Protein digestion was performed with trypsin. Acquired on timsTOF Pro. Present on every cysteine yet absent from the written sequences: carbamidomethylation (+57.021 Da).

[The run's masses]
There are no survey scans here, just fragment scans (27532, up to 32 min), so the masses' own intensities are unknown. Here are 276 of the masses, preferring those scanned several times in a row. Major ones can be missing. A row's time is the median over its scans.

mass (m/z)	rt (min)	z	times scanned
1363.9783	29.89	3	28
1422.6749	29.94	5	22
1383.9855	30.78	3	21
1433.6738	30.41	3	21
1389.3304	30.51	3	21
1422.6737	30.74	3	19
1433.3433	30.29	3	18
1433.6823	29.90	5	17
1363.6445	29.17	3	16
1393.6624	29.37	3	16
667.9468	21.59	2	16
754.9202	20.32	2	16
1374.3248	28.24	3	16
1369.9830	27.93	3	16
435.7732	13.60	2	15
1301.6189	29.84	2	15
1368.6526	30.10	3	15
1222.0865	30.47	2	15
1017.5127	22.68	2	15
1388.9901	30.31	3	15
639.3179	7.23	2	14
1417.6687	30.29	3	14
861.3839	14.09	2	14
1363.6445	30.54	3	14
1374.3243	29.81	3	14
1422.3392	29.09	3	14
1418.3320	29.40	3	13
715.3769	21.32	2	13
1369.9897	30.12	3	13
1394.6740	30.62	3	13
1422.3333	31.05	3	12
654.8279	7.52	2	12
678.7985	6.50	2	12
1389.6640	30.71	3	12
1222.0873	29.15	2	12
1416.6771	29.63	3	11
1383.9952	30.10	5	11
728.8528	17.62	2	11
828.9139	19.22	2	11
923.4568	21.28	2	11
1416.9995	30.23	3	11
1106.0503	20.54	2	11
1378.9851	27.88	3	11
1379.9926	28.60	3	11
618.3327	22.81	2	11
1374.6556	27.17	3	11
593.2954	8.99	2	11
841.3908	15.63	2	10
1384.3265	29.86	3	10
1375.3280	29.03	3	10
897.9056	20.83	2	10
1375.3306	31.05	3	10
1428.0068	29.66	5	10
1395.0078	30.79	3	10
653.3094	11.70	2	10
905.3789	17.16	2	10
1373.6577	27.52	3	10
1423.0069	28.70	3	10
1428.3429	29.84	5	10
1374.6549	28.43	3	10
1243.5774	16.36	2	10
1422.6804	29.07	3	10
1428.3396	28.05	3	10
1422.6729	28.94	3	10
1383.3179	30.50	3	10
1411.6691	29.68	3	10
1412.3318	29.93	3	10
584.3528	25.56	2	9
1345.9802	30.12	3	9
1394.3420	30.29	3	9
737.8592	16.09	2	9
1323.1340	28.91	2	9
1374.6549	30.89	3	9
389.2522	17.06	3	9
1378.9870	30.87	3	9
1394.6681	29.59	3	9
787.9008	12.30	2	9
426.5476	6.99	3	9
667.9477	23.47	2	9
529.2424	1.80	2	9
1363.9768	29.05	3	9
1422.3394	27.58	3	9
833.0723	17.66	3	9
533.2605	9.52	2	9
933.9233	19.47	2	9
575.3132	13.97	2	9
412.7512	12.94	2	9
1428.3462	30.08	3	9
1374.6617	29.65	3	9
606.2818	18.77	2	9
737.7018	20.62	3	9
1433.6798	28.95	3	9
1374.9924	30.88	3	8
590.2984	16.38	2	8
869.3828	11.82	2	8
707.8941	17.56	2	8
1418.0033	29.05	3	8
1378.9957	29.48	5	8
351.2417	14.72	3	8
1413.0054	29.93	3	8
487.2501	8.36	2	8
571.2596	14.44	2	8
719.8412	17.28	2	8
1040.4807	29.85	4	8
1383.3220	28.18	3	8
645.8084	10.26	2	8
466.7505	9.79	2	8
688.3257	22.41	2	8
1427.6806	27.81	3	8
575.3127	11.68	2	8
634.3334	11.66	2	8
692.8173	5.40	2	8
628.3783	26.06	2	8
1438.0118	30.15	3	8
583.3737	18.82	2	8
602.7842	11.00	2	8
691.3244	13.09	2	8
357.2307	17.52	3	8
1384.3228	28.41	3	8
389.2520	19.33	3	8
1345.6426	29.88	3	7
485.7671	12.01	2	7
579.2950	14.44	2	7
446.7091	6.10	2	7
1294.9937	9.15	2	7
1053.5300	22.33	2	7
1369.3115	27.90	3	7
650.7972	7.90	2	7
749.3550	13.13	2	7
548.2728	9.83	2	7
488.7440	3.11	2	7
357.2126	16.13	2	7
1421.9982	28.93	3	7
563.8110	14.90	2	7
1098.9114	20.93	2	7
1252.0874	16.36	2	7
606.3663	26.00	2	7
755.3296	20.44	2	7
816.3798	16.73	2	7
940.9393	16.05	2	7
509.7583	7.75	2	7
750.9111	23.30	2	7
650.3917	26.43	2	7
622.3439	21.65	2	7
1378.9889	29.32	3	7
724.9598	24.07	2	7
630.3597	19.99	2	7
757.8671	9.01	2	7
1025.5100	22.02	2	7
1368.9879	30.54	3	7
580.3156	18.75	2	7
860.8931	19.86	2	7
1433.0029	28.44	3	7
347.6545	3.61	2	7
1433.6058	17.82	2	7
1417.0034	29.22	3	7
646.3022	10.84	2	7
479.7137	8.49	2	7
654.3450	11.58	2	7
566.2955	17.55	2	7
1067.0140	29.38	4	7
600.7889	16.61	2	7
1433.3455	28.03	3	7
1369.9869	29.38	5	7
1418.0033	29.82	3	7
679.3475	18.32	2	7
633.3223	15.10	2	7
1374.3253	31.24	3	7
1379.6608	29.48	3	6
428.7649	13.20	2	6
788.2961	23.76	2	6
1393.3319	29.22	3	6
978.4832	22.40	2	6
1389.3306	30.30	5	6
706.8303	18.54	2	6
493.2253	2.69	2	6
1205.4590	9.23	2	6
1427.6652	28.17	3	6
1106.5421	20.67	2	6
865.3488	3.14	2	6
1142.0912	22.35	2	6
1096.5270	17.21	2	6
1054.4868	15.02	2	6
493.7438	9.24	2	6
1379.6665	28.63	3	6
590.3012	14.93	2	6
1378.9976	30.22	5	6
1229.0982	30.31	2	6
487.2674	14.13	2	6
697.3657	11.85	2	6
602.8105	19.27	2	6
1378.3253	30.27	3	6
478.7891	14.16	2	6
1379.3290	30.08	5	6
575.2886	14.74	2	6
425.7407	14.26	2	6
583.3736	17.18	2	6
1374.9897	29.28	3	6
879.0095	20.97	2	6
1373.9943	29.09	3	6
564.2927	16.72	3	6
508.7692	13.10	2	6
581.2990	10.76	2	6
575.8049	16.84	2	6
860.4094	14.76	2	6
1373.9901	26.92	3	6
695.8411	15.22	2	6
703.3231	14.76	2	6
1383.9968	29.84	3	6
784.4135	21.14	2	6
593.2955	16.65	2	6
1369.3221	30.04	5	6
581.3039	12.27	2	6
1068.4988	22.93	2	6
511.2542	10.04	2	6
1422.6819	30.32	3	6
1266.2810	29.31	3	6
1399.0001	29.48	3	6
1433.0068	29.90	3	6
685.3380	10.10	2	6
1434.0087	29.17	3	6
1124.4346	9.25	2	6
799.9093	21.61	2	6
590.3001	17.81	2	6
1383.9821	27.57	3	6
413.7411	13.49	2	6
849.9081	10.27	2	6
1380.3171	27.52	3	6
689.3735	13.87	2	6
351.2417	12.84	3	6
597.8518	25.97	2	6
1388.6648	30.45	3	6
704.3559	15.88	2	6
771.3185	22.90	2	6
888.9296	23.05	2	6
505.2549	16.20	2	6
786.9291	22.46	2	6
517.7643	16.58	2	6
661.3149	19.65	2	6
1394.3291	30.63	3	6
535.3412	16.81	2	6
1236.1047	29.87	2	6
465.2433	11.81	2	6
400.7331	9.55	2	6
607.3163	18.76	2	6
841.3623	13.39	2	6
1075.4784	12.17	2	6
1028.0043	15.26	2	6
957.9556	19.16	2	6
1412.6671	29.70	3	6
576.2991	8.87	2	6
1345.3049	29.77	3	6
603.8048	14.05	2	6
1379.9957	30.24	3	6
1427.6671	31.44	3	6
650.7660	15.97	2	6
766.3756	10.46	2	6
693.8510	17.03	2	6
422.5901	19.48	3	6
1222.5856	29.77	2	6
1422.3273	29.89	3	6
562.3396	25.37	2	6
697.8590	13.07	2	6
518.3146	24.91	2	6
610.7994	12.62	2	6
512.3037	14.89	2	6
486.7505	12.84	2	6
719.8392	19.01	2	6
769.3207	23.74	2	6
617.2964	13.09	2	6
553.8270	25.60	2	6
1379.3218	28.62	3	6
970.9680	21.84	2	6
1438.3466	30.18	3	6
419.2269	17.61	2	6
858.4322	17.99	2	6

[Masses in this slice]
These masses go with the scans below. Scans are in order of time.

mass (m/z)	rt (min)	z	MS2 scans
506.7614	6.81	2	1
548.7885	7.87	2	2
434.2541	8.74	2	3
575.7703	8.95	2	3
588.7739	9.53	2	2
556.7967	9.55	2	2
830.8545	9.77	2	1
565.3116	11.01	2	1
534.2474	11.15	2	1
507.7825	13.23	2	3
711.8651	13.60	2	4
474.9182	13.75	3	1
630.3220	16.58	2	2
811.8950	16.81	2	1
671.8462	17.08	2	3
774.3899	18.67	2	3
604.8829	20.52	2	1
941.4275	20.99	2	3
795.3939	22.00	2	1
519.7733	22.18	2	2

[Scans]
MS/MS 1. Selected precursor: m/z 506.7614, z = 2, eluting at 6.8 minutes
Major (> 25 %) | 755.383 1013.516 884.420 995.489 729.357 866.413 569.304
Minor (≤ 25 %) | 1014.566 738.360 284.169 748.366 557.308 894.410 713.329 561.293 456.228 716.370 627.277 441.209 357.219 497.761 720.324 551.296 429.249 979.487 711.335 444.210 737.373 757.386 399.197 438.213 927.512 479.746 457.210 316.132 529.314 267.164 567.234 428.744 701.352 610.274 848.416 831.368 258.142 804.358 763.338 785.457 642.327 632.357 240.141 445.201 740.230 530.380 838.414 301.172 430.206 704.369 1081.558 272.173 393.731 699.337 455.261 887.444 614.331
Possible identities:
1. KEWLGDHK, 99%
Explained peaks:
- y(2), 284.169
- y(3), 399.197
- y(4), 456.228
- y(5), 569.304
- y(6), 755.383
- y(7), 884.420
- b(2), 258.142
- b(4), 557.308
- b(5), 614.331
- b(6), 729.357
- b(7), 866.413
- y(4)-H2O, 438.213
- y(5)-H2O, 551.296
- y(6)-H2O, 737.373
- y(6)-NH3, 738.360
- b(6)-H2O, 711.335
- b(7)-H2O, 848.416
- a(4), 529.314
- p-H2O 2+, 497.761

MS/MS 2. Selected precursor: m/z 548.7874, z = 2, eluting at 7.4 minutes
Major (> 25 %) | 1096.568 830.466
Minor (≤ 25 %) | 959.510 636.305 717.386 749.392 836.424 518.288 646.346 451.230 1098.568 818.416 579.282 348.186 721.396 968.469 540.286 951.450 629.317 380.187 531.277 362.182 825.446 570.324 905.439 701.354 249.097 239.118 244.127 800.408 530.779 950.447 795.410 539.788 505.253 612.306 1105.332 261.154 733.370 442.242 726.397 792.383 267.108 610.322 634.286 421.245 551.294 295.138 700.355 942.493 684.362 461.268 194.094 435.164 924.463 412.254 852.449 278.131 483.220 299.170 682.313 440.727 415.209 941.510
Possible identities:
1. HELAQGLSNK, 99%
Explained peaks:
- y(2), 261.154
- y(3), 348.186
- y(4), 461.268
- y(5), 518.288
- y(6), 646.346
- y(7), 717.386
- y(8), 830.466
- y(9), 959.510
- b(2), 267.108
- b(3), 380.187
- b(4), 451.230
- b(5), 579.282
- b(6), 636.305
- b(7), 749.392
- b(8), 836.424
- b(9), 950.447
- y(2)-NH3, 244.127
- y(6)-NH3, 629.317
- y(7)-NH3, 700.355
- y(9)-H2O, 941.510
- y(9)-NH3, 942.493
- b(2)-H2O, 249.097
- b(3)-H2O, 362.182
- b(8)-H2O, 818.416
- a(5), 551.294
- a(7), 721.396
- p-H2O 2+, 539.788
- p, 1096.568
- internal-QGL, 299.170

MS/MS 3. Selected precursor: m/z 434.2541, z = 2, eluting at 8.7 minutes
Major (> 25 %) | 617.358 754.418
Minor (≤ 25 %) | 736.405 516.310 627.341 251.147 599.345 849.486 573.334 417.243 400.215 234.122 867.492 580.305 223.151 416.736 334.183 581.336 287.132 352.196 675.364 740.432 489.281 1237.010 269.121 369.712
Possible identities:
1. LHTVLER, 99%
Explained peaks:
- y(3), 417.243
- y(4), 516.310
- y(5), 617.358
- y(6), 754.418
- b(2), 251.147
- b(3), 352.196
- y(2)-NH3, 287.132
- y(3)-NH3, 400.215
- y(5)-H2O, 599.345
- y(6)-H2O, 736.405
- b(3)-H2O, 334.183
- a(2), 223.151

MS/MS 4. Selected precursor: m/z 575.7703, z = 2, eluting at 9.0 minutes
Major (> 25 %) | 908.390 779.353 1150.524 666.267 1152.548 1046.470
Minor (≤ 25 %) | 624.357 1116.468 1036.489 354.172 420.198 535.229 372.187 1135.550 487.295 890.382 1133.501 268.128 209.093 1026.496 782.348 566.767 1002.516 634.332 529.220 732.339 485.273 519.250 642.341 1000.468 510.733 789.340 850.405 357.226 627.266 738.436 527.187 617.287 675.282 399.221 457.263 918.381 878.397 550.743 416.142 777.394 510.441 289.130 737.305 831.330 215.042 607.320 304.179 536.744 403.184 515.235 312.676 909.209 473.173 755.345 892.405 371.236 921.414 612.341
Possible identities:
1. NKELMDNMR, 99%
Explained peaks:
- y(3), 420.198
- y(4), 535.229
- y(5), 666.267
- y(6), 779.353
- y(7), 908.390
- y(8), 1036.489
- b(3), 372.187
- b(4), 485.273
- y(2)-NH3, 289.130
- y(7)-H2O, 890.382
- b(3)-H2O, 354.172
- p-H2O 2+, 566.767
- p, 1150.524

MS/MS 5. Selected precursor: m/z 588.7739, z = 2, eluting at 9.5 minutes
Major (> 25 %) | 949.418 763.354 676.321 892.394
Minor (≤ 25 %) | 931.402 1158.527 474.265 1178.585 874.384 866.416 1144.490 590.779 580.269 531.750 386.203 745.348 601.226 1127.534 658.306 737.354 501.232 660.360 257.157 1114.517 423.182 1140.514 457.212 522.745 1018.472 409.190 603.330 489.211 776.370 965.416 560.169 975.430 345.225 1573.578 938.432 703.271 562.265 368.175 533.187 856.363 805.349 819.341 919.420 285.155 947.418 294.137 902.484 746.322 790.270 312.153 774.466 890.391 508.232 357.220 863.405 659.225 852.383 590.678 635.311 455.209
Possible identities:
1. GGLGESSDEVAR, 99%
Explained peaks:
- y(3), 345.225
- y(4), 474.265
- y(6), 676.321
- y(7), 763.354
- y(8), 892.394
- y(9), 949.418
- y(10) 2+, 531.750
- b(4), 285.155
- b(6), 501.232
- b(10), 931.402
- y(6)-H2O, 658.306
- y(7)-H2O, 745.348
- y(7)-NH3, 746.322
- y(8)-H2O, 874.384
- y(10)-H2O 2+, 522.745
- p-NH3 2+, 580.269

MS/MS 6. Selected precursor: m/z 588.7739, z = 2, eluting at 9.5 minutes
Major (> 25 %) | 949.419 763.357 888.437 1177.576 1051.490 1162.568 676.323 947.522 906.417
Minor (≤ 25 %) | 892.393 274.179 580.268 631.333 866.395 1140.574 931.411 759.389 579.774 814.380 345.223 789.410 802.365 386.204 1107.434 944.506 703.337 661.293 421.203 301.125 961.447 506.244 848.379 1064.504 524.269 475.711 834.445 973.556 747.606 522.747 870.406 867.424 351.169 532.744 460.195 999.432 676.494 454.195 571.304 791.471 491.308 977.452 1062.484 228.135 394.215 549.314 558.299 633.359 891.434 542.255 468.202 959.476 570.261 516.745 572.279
Same precursor as scan 5 and at about the same time. Recurring here: scan 5's y(3), y(6), y(7), y(8) and y(9).
Possible identities:
1. GGLGESSDEVAR, 99%
Explained peaks:
- y(3), 345.223
- y(6), 676.323
- y(7), 763.357
- y(8), 892.393
- y(9), 949.419
- b(3), 228.135
- y(10)-H2O 2+, 522.747
- p-H2O 2+, 579.774
- p-NH3 2+, 580.268

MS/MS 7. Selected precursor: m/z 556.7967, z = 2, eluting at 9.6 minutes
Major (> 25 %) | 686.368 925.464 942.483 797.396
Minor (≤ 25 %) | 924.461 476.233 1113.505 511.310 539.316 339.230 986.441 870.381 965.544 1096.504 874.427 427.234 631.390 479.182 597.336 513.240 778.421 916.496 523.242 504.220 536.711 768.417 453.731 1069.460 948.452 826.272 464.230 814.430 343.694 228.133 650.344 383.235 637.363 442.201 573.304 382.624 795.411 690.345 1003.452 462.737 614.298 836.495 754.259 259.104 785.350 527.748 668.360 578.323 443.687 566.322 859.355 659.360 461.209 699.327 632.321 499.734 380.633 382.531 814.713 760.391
Possible identities:
1. AVQQPIKAEE, 99%
Explained peaks:
- y(4), 476.233
- y(6), 686.368
- y(6) 2+, 343.694
- y(7), 814.430
- y(8), 942.483
- b(4), 427.234
- b(6), 637.363
- b(7) 2+, 383.235
- b(8), 836.495
- b(9), 965.544
- y(6)-H2O, 668.360
- y(7)-NH3, 797.396
- y(8)-H2O, 924.461
- y(8)-NH3, 925.464
- y(8)-H2O 2+, 462.737
- internal-VQ, 228.133
- internal-PIKAE, 539.316

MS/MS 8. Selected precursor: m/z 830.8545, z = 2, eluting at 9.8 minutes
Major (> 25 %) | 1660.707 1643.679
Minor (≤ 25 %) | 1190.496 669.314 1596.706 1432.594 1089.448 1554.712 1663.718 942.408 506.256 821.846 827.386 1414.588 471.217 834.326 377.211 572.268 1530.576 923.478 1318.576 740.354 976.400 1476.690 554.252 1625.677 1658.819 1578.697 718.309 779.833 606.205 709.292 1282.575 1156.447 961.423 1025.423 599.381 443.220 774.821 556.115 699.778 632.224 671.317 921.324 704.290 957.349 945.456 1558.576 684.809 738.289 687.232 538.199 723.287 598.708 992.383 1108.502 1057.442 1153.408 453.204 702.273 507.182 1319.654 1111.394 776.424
Possible identities:
1. LDNQTM[Oxidation]DSAYETTR, 99%
Explained peaks:
- y(3), 377.211
- y(4), 506.256
- y(5), 669.314
- y(6), 740.354
- y(7), 827.386
- y(8), 942.408
- y(9), 1089.448
- y(10), 1190.496
- y(12), 1432.594
- b(4), 471.217
- b(5), 572.268
- b(7), 834.326
- b(9), 992.383
- y(12)-H2O, 1414.588
- y(13)-NH3, 1530.576
- b(4)-H2O, 453.204
- b(5)-H2O, 554.252
- b(6)-NH3, 702.273
- a(4), 443.220
- p-H2O 2+, 821.846
- p, 1660.707

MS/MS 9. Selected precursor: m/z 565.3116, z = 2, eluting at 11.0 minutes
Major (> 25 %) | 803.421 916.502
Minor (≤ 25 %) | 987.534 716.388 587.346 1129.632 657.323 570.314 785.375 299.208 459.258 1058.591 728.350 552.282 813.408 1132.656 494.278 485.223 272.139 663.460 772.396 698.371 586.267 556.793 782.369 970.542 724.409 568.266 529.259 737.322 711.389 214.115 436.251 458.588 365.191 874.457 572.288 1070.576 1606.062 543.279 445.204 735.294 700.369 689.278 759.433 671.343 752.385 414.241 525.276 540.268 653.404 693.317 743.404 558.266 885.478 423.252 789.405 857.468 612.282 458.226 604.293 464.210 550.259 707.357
Possible identities:
1. AAALSEQQLAK, 99%
Explained peaks:
- y(5), 587.346
- y(6), 716.388
- y(7), 803.421
- y(8), 916.502
- y(9), 987.534
- y(9) 2+, 494.278
- y(10), 1058.591
- b(3), 214.115
- b(5), 414.241
- b(6), 543.279
- b(7), 671.343
- y(5)-NH3, 570.314
- y(6)-H2O, 698.371
- b(6)-H2O, 525.276
- b(8)-NH3, 782.369
- p-NH3 2+, 556.793

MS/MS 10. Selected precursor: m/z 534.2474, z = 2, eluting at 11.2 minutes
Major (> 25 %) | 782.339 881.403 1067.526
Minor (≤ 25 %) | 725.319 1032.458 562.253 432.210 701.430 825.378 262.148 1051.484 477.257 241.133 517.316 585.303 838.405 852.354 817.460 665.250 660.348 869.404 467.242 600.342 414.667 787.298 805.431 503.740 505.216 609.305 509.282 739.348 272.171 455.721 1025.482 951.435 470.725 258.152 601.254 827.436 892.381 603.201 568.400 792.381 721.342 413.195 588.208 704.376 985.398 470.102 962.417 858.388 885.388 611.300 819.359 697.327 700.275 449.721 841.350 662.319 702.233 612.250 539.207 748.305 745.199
Possible identities:
1. WVGYGQDSR, 85%
2. something unlisted, 15%
Explained peaks:
- y(2), 262.148
- y(5), 562.253
- y(6), 725.319
- y(7), 782.339
- y(8), 881.403

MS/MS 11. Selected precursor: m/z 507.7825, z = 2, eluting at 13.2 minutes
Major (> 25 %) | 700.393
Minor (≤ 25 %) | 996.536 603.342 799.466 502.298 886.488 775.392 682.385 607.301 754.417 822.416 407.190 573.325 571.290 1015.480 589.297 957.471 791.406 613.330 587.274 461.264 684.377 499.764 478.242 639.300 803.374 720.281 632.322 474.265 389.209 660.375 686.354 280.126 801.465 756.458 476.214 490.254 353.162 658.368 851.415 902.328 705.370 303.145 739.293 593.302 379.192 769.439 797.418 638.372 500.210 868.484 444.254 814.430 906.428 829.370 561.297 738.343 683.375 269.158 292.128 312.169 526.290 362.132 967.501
Possible identities:
1. QSVPTLVDR, 99%
Explained peaks:
- y(3), 389.209
- y(4), 502.298
- y(5), 603.342
- y(6), 700.393
- y(7), 799.466
- y(8), 886.488
- y(6)-H2O, 682.385
- y(6)-NH3, 683.375
- y(8)-H2O, 868.484
- b(8)-H2O, 822.416

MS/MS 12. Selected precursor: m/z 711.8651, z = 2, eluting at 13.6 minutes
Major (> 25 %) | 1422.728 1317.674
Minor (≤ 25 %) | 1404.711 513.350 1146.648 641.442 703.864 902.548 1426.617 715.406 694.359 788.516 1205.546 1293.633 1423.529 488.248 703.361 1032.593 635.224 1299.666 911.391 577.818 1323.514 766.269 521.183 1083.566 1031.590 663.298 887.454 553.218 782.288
Possible identities:
1. EFDENFKPLKR, 90%
Explained peaks:
- y(4), 513.350
- y(5), 641.442
- y(6), 788.516
- y(7), 902.548
- y(8), 1031.590
- b(4), 521.183
- b(5), 635.224
- b(6), 782.288
- p-NH3 2+, 703.361
- p, 1422.728

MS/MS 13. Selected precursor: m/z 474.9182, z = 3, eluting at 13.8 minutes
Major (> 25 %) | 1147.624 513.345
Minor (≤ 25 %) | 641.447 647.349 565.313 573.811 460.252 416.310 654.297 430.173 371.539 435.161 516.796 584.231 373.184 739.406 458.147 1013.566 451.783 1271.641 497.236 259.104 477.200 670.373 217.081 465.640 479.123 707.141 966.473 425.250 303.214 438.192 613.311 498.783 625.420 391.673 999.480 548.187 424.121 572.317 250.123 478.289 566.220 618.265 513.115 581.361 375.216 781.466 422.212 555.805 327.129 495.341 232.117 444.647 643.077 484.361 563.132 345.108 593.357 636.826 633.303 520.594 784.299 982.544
Possible identities:
1. EFDENFKPLKR, 99%
Explained peaks:
- y(2), 303.214
- y(4), 513.345
- y(5), 641.447
- y(7) 2+, 451.783
- y(9) 2+, 573.811
- y(10) 2+, 647.349
- y(4)-H2O, 495.341
- y(9)-NH3 2+, 565.313
- b(2)-H2O, 259.104

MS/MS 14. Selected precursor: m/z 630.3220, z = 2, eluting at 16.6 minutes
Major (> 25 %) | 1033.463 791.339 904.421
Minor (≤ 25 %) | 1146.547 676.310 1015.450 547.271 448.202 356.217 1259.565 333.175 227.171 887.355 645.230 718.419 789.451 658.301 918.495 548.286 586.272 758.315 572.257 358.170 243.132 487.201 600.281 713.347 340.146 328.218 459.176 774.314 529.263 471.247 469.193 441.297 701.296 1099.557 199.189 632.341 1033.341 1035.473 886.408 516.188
Possible identities:
1. IIEIDEVDGEK, 99%
Explained peaks:
- y(3), 333.175
- y(4), 448.202
- y(5), 547.271
- y(6), 676.310
- y(7), 791.339
- y(8), 904.421
- y(9), 1033.463
- y(10), 1146.547
- b(2), 227.171
- b(3), 356.217
- y(5)-H2O, 529.263
- y(6)-H2O, 658.301
- y(7)-NH3, 774.314
- y(8)-H2O, 886.408
- y(9)-H2O, 1015.450
- a(3), 328.218
- internal-IE, 243.132
- internal-EIDE, 487.201

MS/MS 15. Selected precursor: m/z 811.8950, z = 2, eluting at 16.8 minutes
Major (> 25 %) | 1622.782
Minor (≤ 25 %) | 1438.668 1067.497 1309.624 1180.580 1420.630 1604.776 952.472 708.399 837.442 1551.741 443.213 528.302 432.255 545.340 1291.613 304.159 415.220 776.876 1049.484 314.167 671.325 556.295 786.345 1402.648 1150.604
Possible identities:
1. ALEELDDEYLKER, 99%
Explained peaks:
- y(2), 304.159
- y(3), 432.255
- y(4), 545.340
- y(5), 708.399
- y(6), 837.442
- y(7), 952.472
- y(8), 1067.497
- y(9), 1180.580
- y(10), 1309.624
- y(11), 1438.668
- y(12), 1551.741
- b(3), 314.167
- b(4), 443.213
- b(5), 556.295
- b(6), 671.325
- b(7), 786.345
- y(8)-H2O, 1049.484
- y(10)-H2O, 1291.613
- a(4), 415.220
- a(5), 528.302
- p, 1622.782

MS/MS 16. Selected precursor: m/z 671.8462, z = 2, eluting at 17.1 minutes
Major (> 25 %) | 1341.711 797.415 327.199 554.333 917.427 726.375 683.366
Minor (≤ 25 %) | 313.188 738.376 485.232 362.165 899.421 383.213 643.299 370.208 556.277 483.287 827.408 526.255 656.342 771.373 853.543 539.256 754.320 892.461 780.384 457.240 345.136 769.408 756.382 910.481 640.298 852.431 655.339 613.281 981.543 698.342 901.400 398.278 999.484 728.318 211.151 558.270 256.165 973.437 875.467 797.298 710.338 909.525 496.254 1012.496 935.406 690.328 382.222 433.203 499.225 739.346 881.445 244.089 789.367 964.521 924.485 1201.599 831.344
Possible identities:
1. AIAAVGAENIATNQ, 99%
Explained peaks:
- y(3), 362.165
- y(4), 433.203
- y(7), 789.367
- y(9), 917.427
- b(3), 256.165
- b(4), 327.199
- b(6), 483.287
- b(7), 554.333
- b(8), 683.366
- b(9), 797.415
- b(10), 910.481
- b(11), 981.543
- y(2)-NH3, 244.089
- y(3)-NH3, 345.136
- y(6)-NH3, 643.299
- y(7)-H2O, 771.373
- y(9)-H2O, 899.421
- y(10)-NH3, 999.484
- b(9)-NH3, 780.384
- b(11)-NH3, 964.521

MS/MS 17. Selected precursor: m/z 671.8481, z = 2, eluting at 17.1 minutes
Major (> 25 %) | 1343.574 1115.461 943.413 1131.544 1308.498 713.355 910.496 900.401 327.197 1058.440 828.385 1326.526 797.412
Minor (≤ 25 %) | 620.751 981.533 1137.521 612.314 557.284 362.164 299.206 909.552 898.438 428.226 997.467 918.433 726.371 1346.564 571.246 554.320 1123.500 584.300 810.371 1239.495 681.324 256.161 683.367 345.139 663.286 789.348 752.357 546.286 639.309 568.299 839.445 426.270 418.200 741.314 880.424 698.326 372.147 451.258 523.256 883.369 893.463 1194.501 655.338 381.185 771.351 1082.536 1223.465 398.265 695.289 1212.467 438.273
The same precursor as scan 16 and at about the same time. Recurring here: scan 16's b(3), b(4), b(7), b(8), b(9), b(10), b(11) and y(3).
Possible identities:
1. AIAAVGAENIATNQ, 99%
Explained peaks:
- y(3), 362.164
- y(5), 546.286
- b(3), 256.161
- b(4), 327.197
- b(5), 426.270
- b(7), 554.320
- b(8), 683.367
- b(9), 797.412
- b(10), 910.496
- b(11), 981.533
- y(3)-NH3, 345.139
- y(7)-H2O, 771.351
- y(9)-NH3, 900.401
- b(10)-NH3, 893.463
- a(4), 299.206
- internal-GAEN, 372.147

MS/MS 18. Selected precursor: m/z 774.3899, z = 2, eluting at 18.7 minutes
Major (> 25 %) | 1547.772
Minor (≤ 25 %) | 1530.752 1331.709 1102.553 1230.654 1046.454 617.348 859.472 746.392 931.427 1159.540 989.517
Possible identities:
1. SETKNELEDLLEK, 99%
Explained peaks:
- y(5), 617.348
- y(6), 746.392
- y(7), 859.472
- y(9), 1102.553
- y(10), 1230.654
- y(11), 1331.709
- b(8), 931.427
- b(9), 1046.454
- b(10), 1159.540
- p, 1547.772

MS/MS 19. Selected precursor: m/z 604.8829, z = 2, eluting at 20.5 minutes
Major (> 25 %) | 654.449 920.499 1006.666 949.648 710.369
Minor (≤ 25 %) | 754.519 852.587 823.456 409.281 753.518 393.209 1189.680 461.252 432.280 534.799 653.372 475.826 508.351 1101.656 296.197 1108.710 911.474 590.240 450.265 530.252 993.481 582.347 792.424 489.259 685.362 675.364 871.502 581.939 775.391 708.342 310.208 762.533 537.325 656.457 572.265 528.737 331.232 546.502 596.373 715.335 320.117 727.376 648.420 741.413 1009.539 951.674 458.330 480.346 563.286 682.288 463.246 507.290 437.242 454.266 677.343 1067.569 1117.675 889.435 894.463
Possible identities:
1. TTGPVVPVIVVK, 99%
Explained peaks:
- y(4), 458.330
- y(6), 654.449
- y(7), 753.518
- y(8), 852.587
- y(9), 949.648
- y(10), 1006.666
- p-NH3 2+, 596.373
- internal-PVV, 296.197
- internal-PVI, 310.208
- internal-VPVI, 409.281

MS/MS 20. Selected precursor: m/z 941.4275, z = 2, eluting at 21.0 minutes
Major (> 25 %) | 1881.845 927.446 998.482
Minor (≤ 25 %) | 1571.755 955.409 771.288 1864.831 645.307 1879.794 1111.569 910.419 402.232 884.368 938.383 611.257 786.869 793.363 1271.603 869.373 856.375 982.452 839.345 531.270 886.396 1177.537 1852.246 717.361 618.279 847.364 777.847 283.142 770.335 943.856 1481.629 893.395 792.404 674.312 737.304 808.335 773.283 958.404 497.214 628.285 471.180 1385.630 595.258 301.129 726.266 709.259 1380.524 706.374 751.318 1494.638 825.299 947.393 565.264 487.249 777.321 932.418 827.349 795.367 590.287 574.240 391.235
Possible identities:
1. FYWNCLAPNAGGEPTGK, 99%
Explained peaks:
- y(4), 402.232
- y(5), 531.270
- y(7), 645.307
- y(10), 927.446
- y(11), 998.482
- y(12), 1111.569
- y(13), 1271.603
- y(14), 1385.630
- b(3), 497.214
- b(4), 611.257
- b(5), 771.288
- b(6), 884.368
- b(7), 955.409
- y(7)-NH3, 628.285
- y(10)-NH3, 910.419
- y(15)-NH3 2+, 777.847
- b(7)-NH3, 938.383
- a(2), 283.142
- a(6), 856.375
- p-H2O 2+, 932.418
- p, 1881.845
- internal-WN, 301.129
- internal-WNCL, 574.240

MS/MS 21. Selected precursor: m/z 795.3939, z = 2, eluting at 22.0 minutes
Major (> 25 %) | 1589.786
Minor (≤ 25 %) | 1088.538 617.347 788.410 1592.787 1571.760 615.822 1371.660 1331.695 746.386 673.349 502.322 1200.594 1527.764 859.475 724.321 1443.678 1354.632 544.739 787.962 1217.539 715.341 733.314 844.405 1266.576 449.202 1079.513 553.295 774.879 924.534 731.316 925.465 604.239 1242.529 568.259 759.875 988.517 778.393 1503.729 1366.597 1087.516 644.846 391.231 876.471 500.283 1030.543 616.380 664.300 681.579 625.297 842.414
Compared with scan 18, this peptide measures about 42.01 Da heavier. The peaks in common include scan 18's y(5), y(6), y(7) and y(11).
Possible identities:
1. [Acetyl]-SETKNELEDLLEK, 90%
Explained peaks:
- y(4), 502.322
- y(5), 617.347
- y(6), 746.386
- y(7), 859.475
- y(8), 988.517
- y(10) 2+, 615.822
- y(11), 1331.695
- b(6), 731.316
- b(7), 844.405
- b(9) 2+, 544.739
- b(12), 1443.678
- p, 1589.786

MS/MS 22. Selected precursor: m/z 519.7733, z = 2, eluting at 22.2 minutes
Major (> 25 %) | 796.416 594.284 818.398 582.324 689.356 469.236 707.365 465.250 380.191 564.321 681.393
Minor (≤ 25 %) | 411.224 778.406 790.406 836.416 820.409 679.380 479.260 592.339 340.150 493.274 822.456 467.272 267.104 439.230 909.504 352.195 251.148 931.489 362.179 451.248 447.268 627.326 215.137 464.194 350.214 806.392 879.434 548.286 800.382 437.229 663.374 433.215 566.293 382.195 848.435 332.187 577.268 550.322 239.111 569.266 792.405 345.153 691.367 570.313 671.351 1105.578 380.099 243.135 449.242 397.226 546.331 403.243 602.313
Possible identities:
1. ELDVLHELA, 99%
Explained peaks:
- y(3), 332.187
- y(4), 469.236
- y(5), 582.324
- y(6), 681.393
- y(7), 796.416
- y(8), 909.504
- b(2), 243.135
- b(5), 570.313
- b(6), 707.365
- b(7), 836.416
- y(5)-H2O, 564.321
- y(6)-H2O, 663.374
- y(7)-H2O, 778.406
- b(3)-H2O, 340.150
- b(6)-H2O, 689.356
- b(7)-H2O, 818.398
- b(8)-H2O, 931.489
- a(2), 215.137
- a(6), 679.380
- internal-LH, 251.148
- internal-LHE, 380.191
- internal-VLHE, 479.260
- internal-LHEL, 493.274

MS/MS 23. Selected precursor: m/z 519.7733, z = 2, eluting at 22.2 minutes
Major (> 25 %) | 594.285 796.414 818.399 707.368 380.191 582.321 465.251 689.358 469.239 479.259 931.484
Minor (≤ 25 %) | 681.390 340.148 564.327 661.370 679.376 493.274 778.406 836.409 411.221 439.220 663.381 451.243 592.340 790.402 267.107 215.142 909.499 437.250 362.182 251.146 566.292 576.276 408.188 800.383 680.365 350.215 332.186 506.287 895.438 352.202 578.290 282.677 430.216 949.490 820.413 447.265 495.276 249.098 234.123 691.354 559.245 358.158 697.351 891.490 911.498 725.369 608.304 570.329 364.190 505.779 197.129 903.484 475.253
Same precursor as scan 22 and at about the same time. Shared peaks include that scan's b(6), b(7), y(4), y(5), y(6), y(7) and y(8).
Possible identities:
1. ELDVLHELA, 99%
Explained peaks:
- y(4), 469.239
- y(5), 582.321
- y(6), 681.390
- y(7), 796.414
- y(8), 909.499
- b(3), 358.158
- b(6), 707.368
- b(7), 836.409
- b(8), 949.490
- b(8) 2+, 475.253
- y(6)-H2O, 663.381
- y(7)-H2O, 778.406
- y(8)-H2O, 891.490
- b(3)-H2O, 340.148
- b(4)-H2O, 439.220
- b(6)-H2O, 689.358
- b(7)-H2O, 818.399
- b(8)-H2O, 931.484
- a(6), 679.376
- internal-HE-H2O, 249.098
- internal-HE, 267.107
- internal-VLH, 350.215
- internal-LHE-H2O, 362.182
- internal-LHE, 380.191
- internal-VLHE, 479.259
- internal-LHEL, 493.274

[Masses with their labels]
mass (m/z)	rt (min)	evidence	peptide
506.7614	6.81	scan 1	KEWLGDHK
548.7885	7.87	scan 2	HELAQGLSNK
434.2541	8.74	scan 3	LHTVLER
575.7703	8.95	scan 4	NKELMDNMR
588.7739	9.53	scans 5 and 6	GGLGESSDEVAR
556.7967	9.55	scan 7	AVQQPIKAEE
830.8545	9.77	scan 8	LDNQTM[Oxidation]DSAYETTR
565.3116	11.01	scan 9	AAALSEQQLAK
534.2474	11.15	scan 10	WVGYGQDSR
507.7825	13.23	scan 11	QSVPTLVDR
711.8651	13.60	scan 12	EFDENFKPLKR
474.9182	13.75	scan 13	EFDENFKPLKR
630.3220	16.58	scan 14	IIEIDEVDGEK
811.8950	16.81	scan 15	ALEELDDEYLKER
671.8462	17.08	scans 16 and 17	AIAAVGAENIATNQ
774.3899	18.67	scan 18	SETKNELEDLLEK
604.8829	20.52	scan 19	TTGPVVPVIVVK
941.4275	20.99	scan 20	FYWNCLAPNAGGEPTGK
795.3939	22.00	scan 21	[Acetyl]-SETKNELEDLLEK
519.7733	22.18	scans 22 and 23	ELDVLHELA